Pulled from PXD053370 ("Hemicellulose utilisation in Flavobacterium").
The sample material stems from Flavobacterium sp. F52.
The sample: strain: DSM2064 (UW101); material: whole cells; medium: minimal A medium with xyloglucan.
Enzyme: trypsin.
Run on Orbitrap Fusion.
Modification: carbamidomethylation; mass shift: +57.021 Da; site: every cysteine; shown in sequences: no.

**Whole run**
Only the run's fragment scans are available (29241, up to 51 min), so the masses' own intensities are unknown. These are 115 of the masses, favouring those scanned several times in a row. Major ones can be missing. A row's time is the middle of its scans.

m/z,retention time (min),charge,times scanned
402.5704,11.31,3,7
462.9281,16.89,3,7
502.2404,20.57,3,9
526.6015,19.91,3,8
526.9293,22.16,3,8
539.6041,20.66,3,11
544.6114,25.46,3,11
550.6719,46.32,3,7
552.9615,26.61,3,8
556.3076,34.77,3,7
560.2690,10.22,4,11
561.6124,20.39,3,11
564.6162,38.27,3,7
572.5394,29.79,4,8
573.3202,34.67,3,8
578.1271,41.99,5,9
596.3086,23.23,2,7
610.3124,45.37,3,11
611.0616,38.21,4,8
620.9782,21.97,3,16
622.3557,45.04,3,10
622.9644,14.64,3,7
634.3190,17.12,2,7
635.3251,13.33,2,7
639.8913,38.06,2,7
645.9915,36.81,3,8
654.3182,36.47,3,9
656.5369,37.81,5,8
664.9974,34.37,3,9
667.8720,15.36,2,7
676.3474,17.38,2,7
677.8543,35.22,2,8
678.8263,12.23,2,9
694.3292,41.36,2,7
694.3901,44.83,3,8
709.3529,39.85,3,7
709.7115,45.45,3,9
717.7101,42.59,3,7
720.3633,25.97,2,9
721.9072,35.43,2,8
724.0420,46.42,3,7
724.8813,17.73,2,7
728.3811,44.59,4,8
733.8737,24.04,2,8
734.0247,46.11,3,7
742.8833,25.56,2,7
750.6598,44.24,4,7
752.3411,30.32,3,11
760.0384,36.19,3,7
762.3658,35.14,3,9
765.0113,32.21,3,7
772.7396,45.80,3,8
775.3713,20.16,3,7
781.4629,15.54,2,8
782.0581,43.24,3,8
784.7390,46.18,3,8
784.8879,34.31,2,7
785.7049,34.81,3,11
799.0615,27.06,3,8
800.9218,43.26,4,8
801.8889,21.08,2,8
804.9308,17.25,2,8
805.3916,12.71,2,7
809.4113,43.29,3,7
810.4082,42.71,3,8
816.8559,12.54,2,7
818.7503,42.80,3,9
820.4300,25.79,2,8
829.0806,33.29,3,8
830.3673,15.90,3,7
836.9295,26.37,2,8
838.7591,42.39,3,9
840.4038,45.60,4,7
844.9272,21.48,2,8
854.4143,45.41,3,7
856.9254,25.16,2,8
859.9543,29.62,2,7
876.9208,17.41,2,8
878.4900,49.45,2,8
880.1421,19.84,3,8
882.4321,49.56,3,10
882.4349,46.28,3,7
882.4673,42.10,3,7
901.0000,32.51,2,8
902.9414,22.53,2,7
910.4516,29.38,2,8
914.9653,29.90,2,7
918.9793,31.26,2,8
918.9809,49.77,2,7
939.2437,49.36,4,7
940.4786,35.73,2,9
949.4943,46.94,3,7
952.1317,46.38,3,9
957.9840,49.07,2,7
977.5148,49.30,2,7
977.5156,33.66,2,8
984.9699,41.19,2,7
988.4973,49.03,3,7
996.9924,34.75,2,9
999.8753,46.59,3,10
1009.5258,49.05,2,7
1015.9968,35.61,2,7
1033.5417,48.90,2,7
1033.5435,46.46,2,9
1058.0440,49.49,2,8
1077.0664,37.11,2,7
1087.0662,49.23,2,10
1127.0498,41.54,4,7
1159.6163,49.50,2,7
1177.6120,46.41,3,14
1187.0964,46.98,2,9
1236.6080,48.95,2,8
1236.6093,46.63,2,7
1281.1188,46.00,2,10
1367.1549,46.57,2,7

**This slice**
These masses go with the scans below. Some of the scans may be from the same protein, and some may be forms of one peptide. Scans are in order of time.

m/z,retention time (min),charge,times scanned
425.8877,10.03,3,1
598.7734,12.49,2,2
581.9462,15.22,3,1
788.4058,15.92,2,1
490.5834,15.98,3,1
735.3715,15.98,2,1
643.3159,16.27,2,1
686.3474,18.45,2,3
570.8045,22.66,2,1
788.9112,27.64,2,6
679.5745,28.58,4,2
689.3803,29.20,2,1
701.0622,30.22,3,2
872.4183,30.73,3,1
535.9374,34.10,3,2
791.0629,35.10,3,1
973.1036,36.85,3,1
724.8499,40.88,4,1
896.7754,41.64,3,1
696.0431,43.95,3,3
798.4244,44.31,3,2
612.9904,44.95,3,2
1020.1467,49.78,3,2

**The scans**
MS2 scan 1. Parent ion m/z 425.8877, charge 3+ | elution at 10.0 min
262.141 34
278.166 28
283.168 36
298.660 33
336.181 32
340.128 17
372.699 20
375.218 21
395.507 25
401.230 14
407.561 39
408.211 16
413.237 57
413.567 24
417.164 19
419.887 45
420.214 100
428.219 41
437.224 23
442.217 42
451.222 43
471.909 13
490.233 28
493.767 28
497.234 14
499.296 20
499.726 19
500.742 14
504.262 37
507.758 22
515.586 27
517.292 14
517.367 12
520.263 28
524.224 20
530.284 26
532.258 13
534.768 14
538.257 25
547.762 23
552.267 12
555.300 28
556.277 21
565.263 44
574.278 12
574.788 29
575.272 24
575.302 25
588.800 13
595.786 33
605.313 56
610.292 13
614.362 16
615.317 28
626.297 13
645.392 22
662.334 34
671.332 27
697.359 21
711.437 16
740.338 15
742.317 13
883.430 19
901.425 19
First choice: VRKDDGTELDK (very strong, 99%)
Labelled peaks:
420.214  precursor-NH3+++
605.313  y5
419.887  precursor-H2O+++
451.222  b8++
442.217  b8-H2O++
504.262  y4
262.141  y2
662.334  y6
298.660  b5-H2O++
336.181  b6++
507.758  b9++
375.218  y3
556.277  b10-H2O++
499.296  b4
901.425  b8
883.430  b8-H2O
588.800  y10++

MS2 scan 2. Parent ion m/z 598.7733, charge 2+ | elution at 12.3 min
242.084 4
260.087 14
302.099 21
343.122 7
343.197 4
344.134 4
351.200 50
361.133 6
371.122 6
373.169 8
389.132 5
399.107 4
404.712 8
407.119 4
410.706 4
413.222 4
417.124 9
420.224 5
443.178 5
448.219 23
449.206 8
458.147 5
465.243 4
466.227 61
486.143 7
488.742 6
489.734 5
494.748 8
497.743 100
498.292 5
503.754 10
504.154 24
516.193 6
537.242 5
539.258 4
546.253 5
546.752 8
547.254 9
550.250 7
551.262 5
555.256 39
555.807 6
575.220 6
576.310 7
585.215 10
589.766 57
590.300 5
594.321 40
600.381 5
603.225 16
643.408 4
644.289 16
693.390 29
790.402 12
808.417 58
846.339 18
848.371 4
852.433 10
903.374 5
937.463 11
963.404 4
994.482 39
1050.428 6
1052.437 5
First choice: SN[+0.9840]GEDVKDGFK (very strong, 99%)
Labelled peaks:
497.743  y9++
466.227  y4
808.417  y7
589.766  precursor-H2O++
351.200  y3
594.321  y5
555.256  y10++
994.482  y9
693.390  y6
504.154  b5
448.219  y4-H2O
302.099  int N[+0.9840]GE
846.339  b8
603.225  b6
260.087  b3
790.402  y7-H2O
937.463  y8
585.215  b6-H2O
417.124  int N[+0.9840]GED
547.254  y10-NH3++ isotope
449.206  y4-NH3
546.752  y10-NH3++
404.712  y7++
486.143  b5-H2O
576.310  y5-H2O
1050.428  b10
488.742  y9-H2O++
361.133  a4
371.122  b4-H2O
903.374  b9
389.132  b4
546.253  y10-H2O++
443.178  b9-H2O++
343.197  int DVK

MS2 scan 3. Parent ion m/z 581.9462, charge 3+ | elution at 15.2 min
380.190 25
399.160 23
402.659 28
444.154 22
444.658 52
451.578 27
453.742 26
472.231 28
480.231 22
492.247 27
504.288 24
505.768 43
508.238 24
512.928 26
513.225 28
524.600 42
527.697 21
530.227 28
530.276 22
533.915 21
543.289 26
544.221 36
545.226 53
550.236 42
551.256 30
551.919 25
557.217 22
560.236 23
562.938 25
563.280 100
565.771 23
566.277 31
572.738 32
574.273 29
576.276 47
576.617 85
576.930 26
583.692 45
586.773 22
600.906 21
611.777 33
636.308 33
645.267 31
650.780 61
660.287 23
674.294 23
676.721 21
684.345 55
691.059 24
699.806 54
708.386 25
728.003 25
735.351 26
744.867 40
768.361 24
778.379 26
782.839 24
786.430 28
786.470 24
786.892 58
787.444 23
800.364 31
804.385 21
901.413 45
First choice: GDGFNKDSHEVNPISK (strong, 90%)
Labelled peaks:
563.280  y10++
650.780  b12++
684.345  y12++
576.276  precursor-NH3+++
505.768  y9++
524.600  y14+++
544.221  b10++
786.430  y7
402.659  b8-NH3++
453.742  y8-NH3++
562.938  y15+++

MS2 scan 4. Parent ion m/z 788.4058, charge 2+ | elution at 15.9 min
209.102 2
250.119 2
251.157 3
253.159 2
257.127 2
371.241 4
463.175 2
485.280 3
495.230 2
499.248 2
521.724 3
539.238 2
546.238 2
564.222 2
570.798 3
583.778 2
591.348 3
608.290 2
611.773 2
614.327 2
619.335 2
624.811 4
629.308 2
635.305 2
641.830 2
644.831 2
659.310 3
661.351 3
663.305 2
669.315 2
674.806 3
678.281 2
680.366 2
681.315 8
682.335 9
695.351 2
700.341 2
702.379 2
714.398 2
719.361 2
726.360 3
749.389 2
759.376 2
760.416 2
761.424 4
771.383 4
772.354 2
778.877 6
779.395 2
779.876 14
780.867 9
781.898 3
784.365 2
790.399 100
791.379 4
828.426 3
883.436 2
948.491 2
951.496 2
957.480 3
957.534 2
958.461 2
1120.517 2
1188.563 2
First choice: LVDKYEANSANPVR (strong, 90%)
Labelled peaks:
779.876  precursor-NH3++
682.335  y12++
371.241  y3
624.811  y11++
591.348  a5
957.480  y9
828.426  y8
485.280  y4
779.395  precursor-H2O++
1120.517  y10
619.335  b5
1188.563  b11-NH3

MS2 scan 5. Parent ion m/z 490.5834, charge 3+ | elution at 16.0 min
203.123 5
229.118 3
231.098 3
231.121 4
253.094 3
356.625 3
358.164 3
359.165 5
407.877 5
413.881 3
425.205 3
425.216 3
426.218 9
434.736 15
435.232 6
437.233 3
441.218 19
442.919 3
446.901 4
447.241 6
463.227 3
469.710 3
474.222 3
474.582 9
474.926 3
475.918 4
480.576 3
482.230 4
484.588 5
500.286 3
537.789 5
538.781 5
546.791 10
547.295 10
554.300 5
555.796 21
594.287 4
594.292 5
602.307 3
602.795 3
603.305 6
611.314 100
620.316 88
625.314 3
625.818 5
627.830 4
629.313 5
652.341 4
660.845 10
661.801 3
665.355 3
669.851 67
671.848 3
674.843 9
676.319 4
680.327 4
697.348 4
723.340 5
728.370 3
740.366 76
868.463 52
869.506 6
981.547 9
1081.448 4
First choice: MVEEIKEGIHER (very strong, 99%)
Labelled peaks:
611.314  y5
620.316  y10++
740.366  y6
669.851  y11++
868.463  y7
555.796  y9++
441.218  y3
434.736  y7++
546.791  y9-H2O++
547.295  y9-H2O++ isotope
660.845  y11-H2O++
426.218  y7-NH3++
981.547  y8
554.300  y4
594.292  y5-NH3
723.340  y6-NH3
484.588  precursor-H2O+++
203.123  a2
446.901  y11+++
413.881  y10+++
229.118  int VE

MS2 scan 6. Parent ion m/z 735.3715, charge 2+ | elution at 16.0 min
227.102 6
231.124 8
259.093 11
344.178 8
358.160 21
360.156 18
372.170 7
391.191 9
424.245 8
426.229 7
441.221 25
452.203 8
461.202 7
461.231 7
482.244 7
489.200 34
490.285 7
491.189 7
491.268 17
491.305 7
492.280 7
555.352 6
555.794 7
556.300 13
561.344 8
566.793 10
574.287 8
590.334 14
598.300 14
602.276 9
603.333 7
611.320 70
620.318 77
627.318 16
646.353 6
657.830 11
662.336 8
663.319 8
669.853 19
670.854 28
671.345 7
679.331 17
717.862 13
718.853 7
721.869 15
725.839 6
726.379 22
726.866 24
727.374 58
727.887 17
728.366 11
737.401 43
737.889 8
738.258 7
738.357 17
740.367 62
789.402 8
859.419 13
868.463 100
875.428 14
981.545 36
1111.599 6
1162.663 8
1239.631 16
Same neutral mass as scan 5, in a different charge state and at about the same time. Shared peaks include that scan's y3, y5, y6, y7, y8, y9++, y10++ and y11++.
First choice: MVEEIKEGIHER (very strong, 99%)
Labelled peaks:
868.463  y7
620.318  y10++
611.320  y5
740.367  y6
981.545  y8
489.200  b4
441.221  y3
726.866  precursor-NH3++
358.160  int VEE
669.853  y11++
360.156  b3
1239.631  y10
859.419  b7
259.093  int EE
602.276  b5
574.287  a5
461.202  a4
555.794  y9++

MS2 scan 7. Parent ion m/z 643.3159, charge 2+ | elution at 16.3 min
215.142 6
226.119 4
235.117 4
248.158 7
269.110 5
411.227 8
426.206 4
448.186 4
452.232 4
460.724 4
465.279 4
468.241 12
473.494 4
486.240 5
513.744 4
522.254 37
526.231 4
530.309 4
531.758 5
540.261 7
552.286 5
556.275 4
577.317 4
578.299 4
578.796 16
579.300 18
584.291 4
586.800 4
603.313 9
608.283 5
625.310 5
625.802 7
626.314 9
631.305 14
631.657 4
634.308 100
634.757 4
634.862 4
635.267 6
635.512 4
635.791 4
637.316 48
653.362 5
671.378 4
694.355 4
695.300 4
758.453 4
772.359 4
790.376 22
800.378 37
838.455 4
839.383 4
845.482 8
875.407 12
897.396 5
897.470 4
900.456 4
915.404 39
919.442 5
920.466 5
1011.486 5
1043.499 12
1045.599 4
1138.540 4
First choice: ELKDYPEYTK (very strong, 99%)
Labelled peaks:
634.308  precursor-H2O++
637.316  y5
915.404  y7
522.254  y8++
800.378  y6
579.300  y9++ isotope
578.796  y9++
631.305  b5-H2O
875.407  b7
468.241  b4-H2O
1043.499  y8
411.227  y3
540.261  y4
248.158  y2
897.396  y7-H2O
513.744  y8-NH3++

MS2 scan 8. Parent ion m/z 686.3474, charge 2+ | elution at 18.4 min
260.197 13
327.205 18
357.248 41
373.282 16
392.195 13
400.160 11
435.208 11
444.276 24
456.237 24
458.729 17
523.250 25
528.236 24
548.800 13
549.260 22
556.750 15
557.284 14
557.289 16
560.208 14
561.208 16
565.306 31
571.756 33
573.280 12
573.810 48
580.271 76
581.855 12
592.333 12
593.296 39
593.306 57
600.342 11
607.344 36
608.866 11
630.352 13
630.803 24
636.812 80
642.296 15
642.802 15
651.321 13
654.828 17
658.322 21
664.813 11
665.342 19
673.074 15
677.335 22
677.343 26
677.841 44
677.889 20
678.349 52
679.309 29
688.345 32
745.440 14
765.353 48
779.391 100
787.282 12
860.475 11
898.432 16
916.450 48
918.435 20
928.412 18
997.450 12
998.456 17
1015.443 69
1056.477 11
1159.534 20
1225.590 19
First choice: VLNEHGDYSPLK (very strong, 99%)
Labelled peaks:
779.391  y7
636.812  y11++
580.271  y10++
1015.443  b9
593.306  b5
678.349  precursor-NH3++ isotope
916.450  y8
765.353  b7
677.841  precursor-NH3++
357.248  y3
607.344  y5
571.756  y10-NH3++
565.306  a5
677.343  precursor-H2O++
523.250  y9++
444.276  y4
1159.534  y10
1225.590  b11
327.205  b3
928.412  b8
458.729  y8++
898.432  y8-H2O
556.750  b10++
260.197  y2

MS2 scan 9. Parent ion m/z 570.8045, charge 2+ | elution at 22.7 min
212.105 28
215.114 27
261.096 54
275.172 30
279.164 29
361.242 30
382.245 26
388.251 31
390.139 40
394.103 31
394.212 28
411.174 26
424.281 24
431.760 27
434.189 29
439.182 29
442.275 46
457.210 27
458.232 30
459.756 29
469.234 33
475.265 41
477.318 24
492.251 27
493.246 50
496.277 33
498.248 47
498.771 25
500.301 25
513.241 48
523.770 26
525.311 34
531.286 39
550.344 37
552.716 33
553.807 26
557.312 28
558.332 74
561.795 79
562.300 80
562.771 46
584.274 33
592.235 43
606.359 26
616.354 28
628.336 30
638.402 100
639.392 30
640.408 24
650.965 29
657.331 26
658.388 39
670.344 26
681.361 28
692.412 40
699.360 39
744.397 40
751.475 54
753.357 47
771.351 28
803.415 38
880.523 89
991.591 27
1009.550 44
First choice: MEEIIHIQK (very strong, 99%)
Labelled peaks:
638.402  y5
880.523  y7
562.300  precursor-NH3++
561.795  precursor-H2O++
751.475  y6
753.357  b6
1009.550  y8
390.139  b3
525.311  y4
496.277  y8-H2O++
388.251  y3
275.172  y2
431.760  y7-H2O++
477.318  int IIHI

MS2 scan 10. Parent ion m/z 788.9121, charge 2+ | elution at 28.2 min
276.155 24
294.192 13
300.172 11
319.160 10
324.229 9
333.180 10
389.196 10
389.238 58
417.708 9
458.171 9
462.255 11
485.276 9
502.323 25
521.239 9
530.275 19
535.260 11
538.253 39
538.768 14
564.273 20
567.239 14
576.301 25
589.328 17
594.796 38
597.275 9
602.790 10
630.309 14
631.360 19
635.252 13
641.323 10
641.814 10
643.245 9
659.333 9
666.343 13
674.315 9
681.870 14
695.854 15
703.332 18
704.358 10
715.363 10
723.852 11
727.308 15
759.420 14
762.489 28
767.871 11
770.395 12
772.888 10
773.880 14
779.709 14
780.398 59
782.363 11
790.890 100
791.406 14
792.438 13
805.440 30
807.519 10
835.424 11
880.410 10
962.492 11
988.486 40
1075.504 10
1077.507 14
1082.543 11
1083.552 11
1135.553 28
First choice: KAELFNDQEILEK (very strong, 99%)
Labelled peaks:
780.398  precursor-NH3++
389.238  y3
988.486  y8
538.253  b9++
594.796  b10++
1135.553  y9
502.323  y4
276.155  y2
631.360  y5
589.328  b5
759.420  y6
1075.504  b9

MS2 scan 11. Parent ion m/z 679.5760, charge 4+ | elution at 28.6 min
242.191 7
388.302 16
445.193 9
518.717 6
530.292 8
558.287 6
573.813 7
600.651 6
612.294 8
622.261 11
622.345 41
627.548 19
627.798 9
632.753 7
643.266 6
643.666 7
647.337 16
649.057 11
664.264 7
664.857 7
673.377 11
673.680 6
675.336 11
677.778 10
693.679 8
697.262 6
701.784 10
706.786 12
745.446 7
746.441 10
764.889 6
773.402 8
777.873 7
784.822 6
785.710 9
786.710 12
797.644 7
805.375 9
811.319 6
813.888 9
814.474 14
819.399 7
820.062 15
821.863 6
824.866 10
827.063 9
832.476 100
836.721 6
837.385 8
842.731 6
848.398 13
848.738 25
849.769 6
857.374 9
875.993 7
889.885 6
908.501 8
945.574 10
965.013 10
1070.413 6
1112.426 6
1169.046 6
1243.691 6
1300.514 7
First choice: ATSTM[+15.9949]EFSHYAETPSNISEEVIKK (strong, 90%)
Labelled peaks:
832.476  y7
622.345  y11++
848.738  y22+++ isotope
814.474  y7-H2O
848.398  y22+++
945.574  y8
445.193  int SEEV
785.710  y20+++
693.679  y18+++
745.446  y6
819.399  y21+++
573.813  y10++
1169.046  y20-H2O++
1243.691  y11

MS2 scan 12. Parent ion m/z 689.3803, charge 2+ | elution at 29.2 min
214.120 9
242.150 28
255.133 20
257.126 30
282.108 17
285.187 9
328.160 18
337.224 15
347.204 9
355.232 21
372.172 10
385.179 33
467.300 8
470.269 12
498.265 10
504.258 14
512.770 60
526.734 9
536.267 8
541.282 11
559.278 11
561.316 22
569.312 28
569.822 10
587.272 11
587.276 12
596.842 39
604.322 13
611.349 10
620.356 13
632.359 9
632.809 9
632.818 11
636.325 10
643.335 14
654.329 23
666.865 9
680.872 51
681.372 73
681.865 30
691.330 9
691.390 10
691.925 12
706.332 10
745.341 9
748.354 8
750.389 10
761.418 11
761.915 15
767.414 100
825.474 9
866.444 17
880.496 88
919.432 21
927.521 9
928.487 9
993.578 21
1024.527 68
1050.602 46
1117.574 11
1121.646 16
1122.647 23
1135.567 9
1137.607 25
First choice: NAAAGIIINDLHR (very strong, 99%)
Labelled peaks:
767.414  y6
880.496  y7
681.372  precursor-NH3++ isotope
680.872  precursor-NH3++
1050.602  y9
596.842  y11++
385.179  b5
257.126  b3
1122.647  y10 isotope
654.329  y5
993.578  y8
328.160  b4
1121.646  y10
470.269  a6
611.349  b7
498.265  b6
636.325  y5-H2O
750.389  y6-NH3
632.359  y12++
214.120  int AAA
Likely interfering peptide: QILPGSYSITATK/2 at m/z 689.88, with b2 242.150, b3 355.232, y6 620.356, y10 1024.527, y11 1137.607

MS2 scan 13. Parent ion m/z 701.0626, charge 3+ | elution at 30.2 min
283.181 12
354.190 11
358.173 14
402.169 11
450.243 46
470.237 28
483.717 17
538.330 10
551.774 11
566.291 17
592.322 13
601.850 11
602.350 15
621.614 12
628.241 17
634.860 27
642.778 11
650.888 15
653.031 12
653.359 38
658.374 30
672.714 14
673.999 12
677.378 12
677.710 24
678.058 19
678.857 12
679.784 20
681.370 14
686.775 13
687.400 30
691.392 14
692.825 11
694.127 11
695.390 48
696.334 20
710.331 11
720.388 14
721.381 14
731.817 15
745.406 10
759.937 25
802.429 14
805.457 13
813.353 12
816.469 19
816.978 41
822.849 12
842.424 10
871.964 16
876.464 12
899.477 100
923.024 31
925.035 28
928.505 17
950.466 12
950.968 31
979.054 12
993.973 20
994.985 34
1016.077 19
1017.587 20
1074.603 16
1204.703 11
First choice: AGQNVLHILAGKPN[+0.9840]QAEIVK (very strong, 98%)
Labelled peaks:
899.477  y8
695.390  precursor-NH3+++
450.243  y8++
923.024  y17++
658.374  y18+++
687.400  y6
470.237  b5
634.860  y12++
759.937  y14++
677.710  y19+++ isotope
1017.587  b10
816.469  y15++
566.291  b6-NH3
928.505  b18++
871.964  b17++
1074.603  b11
602.350  b12++ isotope
720.388  b7
802.429  y7
677.378  y19+++
601.850  b12++

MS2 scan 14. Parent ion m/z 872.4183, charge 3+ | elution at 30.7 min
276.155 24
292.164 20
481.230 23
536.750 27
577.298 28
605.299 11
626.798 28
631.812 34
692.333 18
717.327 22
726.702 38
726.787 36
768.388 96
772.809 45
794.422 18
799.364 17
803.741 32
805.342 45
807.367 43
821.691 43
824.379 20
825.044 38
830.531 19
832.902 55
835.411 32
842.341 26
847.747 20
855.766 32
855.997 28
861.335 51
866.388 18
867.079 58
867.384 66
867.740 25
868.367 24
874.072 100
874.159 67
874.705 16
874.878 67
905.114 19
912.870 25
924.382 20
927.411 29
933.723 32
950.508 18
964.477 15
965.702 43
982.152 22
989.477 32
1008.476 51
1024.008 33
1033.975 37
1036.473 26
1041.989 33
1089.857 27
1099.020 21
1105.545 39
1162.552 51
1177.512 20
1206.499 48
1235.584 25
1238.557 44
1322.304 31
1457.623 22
First choice: KYQNASQMEPIGDLNKDLMYEK (strong, 90%)
Labelled peaks:
768.388  y13++
832.902  y14++
1162.552  y20++
577.298  y9++
276.155  y2
292.164  b2
1177.512  b10
692.333  b6
605.299  b5

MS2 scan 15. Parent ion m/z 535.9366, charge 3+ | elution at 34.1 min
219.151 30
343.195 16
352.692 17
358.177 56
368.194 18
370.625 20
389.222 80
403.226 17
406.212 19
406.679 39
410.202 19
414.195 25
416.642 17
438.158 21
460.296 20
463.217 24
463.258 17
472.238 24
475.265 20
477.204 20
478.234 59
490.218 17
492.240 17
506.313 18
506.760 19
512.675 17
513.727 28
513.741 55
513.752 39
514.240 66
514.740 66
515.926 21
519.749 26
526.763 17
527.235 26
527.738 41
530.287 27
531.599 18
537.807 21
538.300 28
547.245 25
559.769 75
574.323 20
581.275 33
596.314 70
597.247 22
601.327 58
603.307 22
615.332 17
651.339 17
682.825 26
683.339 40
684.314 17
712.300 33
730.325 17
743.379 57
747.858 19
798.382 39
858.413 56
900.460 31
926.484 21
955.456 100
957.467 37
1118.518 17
First choice: IQFVYPDFTNHPK (very strong, 99%)
Labelled peaks:
955.456  y8
389.222  b3
559.769  y9++
596.314  y5
478.234  y8++
743.379  y6
858.413  y7
712.300  int PDFTNH
682.825  y11++
410.202  int FVY
651.339  b5
1118.518  y9

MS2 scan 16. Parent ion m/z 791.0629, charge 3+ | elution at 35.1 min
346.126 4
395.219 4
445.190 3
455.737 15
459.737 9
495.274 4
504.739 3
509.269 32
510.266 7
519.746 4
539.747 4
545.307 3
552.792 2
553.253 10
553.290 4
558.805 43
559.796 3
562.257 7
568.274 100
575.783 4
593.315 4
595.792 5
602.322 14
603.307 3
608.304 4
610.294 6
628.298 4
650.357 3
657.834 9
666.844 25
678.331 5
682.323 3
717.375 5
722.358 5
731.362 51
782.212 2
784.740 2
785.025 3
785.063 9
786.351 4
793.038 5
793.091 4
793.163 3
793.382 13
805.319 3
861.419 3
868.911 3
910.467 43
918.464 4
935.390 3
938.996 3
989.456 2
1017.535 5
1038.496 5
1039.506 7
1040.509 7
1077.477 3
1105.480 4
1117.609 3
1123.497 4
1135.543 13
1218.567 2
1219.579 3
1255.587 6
First choice: KRFEIDEVVSEEPYMTASIK (strong, 90%)
Labelled peaks:
731.362  b12++
910.467  y8
558.805  b9++
509.269  b8++
666.844  b11++
455.737  y8++
602.322  b10++
785.063  precursor-H2O+++
657.834  b11-H2O++
459.737  b7++
1040.509  y9 isotope
1039.506  y9
1255.587  y11
1017.535  b8
722.358  b12-H2O++
628.298  y11++
575.783  y10-H2O++
346.126  int SEE
395.219  b6++
593.315  b10-H2O++
918.464  b7
650.357  y6
445.190  int VSEE
861.419  b14++

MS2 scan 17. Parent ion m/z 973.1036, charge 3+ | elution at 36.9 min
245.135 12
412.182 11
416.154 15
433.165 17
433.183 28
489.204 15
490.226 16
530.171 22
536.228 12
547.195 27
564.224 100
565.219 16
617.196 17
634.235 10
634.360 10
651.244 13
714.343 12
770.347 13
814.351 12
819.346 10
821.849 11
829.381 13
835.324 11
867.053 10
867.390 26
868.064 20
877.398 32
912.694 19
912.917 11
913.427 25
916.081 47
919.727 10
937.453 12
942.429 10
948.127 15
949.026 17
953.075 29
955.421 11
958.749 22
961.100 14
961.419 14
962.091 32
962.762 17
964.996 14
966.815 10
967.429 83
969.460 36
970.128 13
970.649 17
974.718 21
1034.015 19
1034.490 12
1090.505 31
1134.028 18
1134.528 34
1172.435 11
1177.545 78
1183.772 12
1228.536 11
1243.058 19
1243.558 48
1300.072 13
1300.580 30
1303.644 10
First choice: GNFNMSSNQLAVDDFMTSGEPAKAEEK (strong, 90%)
Labelled peaks:
564.224  b5
967.429  precursor-NH3+++
1177.545  y22++
1243.558  y23++ isotope
916.081  y25+++
969.460  y18++
1134.528  y21++ isotope
877.398  y16++
1090.505  y20++
1300.580  y24++ isotope
433.183  b4
547.195  b5-NH3
867.390  y24+++ isotope
913.427  y17++ isotope
1243.058  y23++
1134.028  y21++
416.154  b4-NH3
651.244  b6
1300.072  y24++
770.347  y14++
536.228  a5
912.917  y17++
634.235  b6-NH3
819.346  y15-NH3++
867.053  y24+++

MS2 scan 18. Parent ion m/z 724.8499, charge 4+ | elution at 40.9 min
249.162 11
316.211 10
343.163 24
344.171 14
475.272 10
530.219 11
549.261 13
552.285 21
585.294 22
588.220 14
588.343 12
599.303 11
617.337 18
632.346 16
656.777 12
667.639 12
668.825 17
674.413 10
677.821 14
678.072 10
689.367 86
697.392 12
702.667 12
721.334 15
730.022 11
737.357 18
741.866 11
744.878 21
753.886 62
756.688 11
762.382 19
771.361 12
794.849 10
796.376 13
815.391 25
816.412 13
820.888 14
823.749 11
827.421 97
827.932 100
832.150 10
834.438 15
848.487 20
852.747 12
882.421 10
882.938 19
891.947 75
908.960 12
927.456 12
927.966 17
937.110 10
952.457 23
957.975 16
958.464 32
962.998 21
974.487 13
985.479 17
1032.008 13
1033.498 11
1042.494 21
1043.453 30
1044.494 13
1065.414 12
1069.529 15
First choice: AGDVLESAANDAEFEGSTFHLFGDIKR (strong, 90%)
Labelled peaks:
827.421  y14++
689.367  y12++
891.947  y15++
753.886  y13++
1043.453  b11
343.163  b4
585.294  b6
744.878  y13-H2O++
848.487  y7
882.938  y15-H2O++
617.337  y10++
796.376  b9-H2O
771.361  y21+++
927.456  y16++
588.343  y5
1033.498  y18-NH3++

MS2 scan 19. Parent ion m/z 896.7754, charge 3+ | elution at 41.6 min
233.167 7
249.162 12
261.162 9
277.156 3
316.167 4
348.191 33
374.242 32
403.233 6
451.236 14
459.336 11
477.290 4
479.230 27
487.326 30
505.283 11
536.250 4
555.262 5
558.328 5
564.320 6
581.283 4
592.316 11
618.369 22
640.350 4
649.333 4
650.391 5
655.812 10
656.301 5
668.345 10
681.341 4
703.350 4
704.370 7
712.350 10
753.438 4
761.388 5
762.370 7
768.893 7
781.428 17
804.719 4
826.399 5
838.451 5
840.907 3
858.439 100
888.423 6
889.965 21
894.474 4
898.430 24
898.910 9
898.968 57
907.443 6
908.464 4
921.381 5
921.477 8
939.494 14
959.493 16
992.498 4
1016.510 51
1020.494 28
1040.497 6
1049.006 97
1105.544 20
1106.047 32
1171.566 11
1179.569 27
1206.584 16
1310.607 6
First choice: LYAMIGPEGEQHWAIADFTSINPK (strong, 90%)
Labelled peaks:
1049.006  y19++
348.191  b3
1106.047  y20++ isotope
1020.494  y18++
479.230  b4
898.430  y16-H2O++
1105.544  y20++
1206.584  y22++
451.236  a4
249.162  a2
592.316  b5
921.477  y8
564.320  a5
907.443  y16++
1040.497  y19-NH3++
558.328  y5
992.498  y9
316.167  int AMI
649.333  b6
277.156  b2

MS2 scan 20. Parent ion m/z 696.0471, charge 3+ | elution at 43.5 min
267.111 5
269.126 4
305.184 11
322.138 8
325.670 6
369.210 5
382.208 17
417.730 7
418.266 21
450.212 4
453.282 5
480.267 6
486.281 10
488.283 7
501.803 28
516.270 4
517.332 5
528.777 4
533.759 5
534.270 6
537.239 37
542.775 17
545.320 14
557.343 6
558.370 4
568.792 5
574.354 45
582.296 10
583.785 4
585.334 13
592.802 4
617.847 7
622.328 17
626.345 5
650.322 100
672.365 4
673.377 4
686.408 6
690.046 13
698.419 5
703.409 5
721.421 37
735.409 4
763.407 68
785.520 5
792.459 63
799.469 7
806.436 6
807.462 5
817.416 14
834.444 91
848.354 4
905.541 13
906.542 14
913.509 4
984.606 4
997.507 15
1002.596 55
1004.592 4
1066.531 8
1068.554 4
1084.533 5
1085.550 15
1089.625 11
First choice: HENVGLLAYSPLAFGVLTGK (very strong, 99%)
Labelled peaks:
650.322  b6
834.444  b8
763.407  b7
792.459  y8
1002.596  y10
574.354  y6
537.239  b5
721.421  y7
501.803  y10++
418.266  y4
542.775  b10++
382.208  b7++
622.328  a6
997.507  b9
906.542  y9 isotope
817.416  b8-NH3
545.320  y11++
905.541  y9
690.046  precursor-H2O+++
585.334  int PLAFGV
1089.625  y11
305.184  y3
582.296  b11-H2O++
1066.531  b10-H2O
322.138  int AYS
417.730  b8++
617.847  y12-H2O++
325.670  b6++
703.409  y7-H2O
453.282  y9++
517.332  y5
267.111  b2
1084.533  b10
369.210  int SPLA
533.759  b10-H2O++
735.409  a7
269.126  b5++

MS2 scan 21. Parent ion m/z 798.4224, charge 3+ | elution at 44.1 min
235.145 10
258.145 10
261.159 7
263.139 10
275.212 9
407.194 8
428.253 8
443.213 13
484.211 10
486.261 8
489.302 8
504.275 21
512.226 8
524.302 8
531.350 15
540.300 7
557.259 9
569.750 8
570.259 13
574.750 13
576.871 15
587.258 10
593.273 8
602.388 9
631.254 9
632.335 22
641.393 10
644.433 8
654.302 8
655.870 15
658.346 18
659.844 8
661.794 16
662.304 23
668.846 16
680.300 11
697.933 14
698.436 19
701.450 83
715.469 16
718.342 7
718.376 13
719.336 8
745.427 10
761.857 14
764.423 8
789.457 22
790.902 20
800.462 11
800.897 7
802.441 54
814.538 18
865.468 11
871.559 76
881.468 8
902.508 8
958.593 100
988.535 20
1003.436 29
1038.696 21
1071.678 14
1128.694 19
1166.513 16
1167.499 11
First choice: DKPMDELSSYVGISGLGLTLGIK (very strong, 99%)
Labelled peaks:
958.593  y10
701.450  y7
871.559  y9
1003.436  b9
1128.694  y12
814.538  y8
661.794  b12++
1166.513  b10
531.350  y5
761.857  b14++
1071.678  y11
574.750  b10-H2O++
235.145  int YV-CO
258.145  int GIS
263.139  int YV
407.194  int SYVG
644.433  y6
718.342  b13++

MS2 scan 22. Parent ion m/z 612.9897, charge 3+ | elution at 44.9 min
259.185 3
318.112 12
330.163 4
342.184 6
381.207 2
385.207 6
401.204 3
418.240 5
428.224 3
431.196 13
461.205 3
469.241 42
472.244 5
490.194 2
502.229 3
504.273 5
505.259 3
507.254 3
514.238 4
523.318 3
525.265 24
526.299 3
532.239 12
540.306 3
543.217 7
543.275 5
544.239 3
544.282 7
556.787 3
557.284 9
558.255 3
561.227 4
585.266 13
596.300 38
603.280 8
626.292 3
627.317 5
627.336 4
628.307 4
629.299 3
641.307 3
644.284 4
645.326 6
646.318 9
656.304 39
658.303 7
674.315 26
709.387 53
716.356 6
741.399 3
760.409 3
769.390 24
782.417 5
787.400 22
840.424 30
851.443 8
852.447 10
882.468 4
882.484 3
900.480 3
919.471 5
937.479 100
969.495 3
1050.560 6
First choice: AATIDMAIIPMLAGSSFK (very strong, 99%)
Labelled peaks:
937.479  y9
709.387  y7
469.241  y9++
656.304  b7-H2O
596.300  y6
840.424  y8
674.315  b7
525.265  y5
769.390  b8-H2O
787.400  b8
431.196  int IDMA
585.266  b6-H2O
318.112  int DMA
646.318  a7
603.280  b6
342.184  int IPM
1050.560  y10
472.244  b5
919.471  y9-H2O
882.468  b9-H2O
330.163  int TID
507.254  y5-H2O
461.205  int TIDM
401.204  int ATID
900.480  b9
381.207  y3

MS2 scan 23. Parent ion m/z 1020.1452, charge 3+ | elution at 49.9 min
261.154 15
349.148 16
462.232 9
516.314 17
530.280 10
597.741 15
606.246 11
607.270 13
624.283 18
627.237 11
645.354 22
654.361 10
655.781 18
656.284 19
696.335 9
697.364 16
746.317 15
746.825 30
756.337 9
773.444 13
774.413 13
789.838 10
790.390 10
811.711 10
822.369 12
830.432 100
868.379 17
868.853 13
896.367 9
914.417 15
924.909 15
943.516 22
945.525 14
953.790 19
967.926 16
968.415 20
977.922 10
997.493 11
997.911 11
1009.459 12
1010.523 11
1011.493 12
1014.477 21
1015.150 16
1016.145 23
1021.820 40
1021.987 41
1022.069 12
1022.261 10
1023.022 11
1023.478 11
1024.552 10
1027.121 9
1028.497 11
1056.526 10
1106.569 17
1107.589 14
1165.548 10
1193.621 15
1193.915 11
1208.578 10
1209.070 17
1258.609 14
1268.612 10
First choice: NFSFGASGGSETSVYSSSLSYLGQEGVVGGK (strong, 90%)
Labelled peaks:
830.432  y9
645.354  y7
943.516  y10
1014.477  precursor-NH3+++
624.283  b6
516.314  y6
1106.569  y11
1209.070  y25-H2O++
349.148  b3
697.364  y14++
1193.621  y12
261.154  y3
1165.548  y24-H2O++
462.232  int YLGQ

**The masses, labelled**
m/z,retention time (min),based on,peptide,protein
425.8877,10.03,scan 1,VRKDDGTELDK,-
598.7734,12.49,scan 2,SN[+0.9840]GEDVKDGFK,-
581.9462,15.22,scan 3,GDGFNKDSHEVNPISK,-
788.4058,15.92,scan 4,LVDKYEANSANPVR,-
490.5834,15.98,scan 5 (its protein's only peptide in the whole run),MVEEIKEGIHER,yraA (rests on one peptide)
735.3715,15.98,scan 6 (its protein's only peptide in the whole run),MVEEIKEGIHER,yraA (rests on one peptide)
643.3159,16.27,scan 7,ELKDYPEYTK,-
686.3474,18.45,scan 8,VLNEHGDYSPLK,-
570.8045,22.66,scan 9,MEEIIHIQK,-
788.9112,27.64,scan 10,KAELFNDQEILEK,-
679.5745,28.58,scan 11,ATSTM[+15.9949]EFSHYAETPSNISEEVIKK,fusA
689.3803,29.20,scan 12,NAAAGIIINDLHR,-
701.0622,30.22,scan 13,AGQNVLHILAGKPN[+0.9840]QAEIVK,-
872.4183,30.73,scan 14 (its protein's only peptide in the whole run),KYQNASQMEPIGDLNKDLMYEK,Alpha/beta hydrolase (A0ABY0LG76) (rests on one peptide)
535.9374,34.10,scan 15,IQFVYPDFTNHPK,-
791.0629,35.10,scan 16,KRFEIDEVVSEEPYMTASIK,-
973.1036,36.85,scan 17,GNFNMSSNQLAVDDFMTSGEPAKAEEK,-
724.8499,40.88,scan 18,AGDVLESAANDAEFEGSTFHLFGDIKR,-
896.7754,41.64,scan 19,LYAMIGPEGEQHWAIADFTSINPK,-
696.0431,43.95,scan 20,HENVGLLAYSPLAFGVLTGK,-
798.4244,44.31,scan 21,DKPMDELSSYVGISGLGLTLGIK,-
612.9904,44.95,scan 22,AATIDMAIIPMLAGSSFK,fusA
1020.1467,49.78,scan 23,NFSFGASGGSETSVYSSSLSYLGQEGVVGGK,-

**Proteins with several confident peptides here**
- Scans 11 and 22: 2 peptides of Elongation factor G (fusA, A0ABY0LZK5, Flavobacterium anhuiense). These scans cover residues 259-276 and 690-713 of its 718 residues.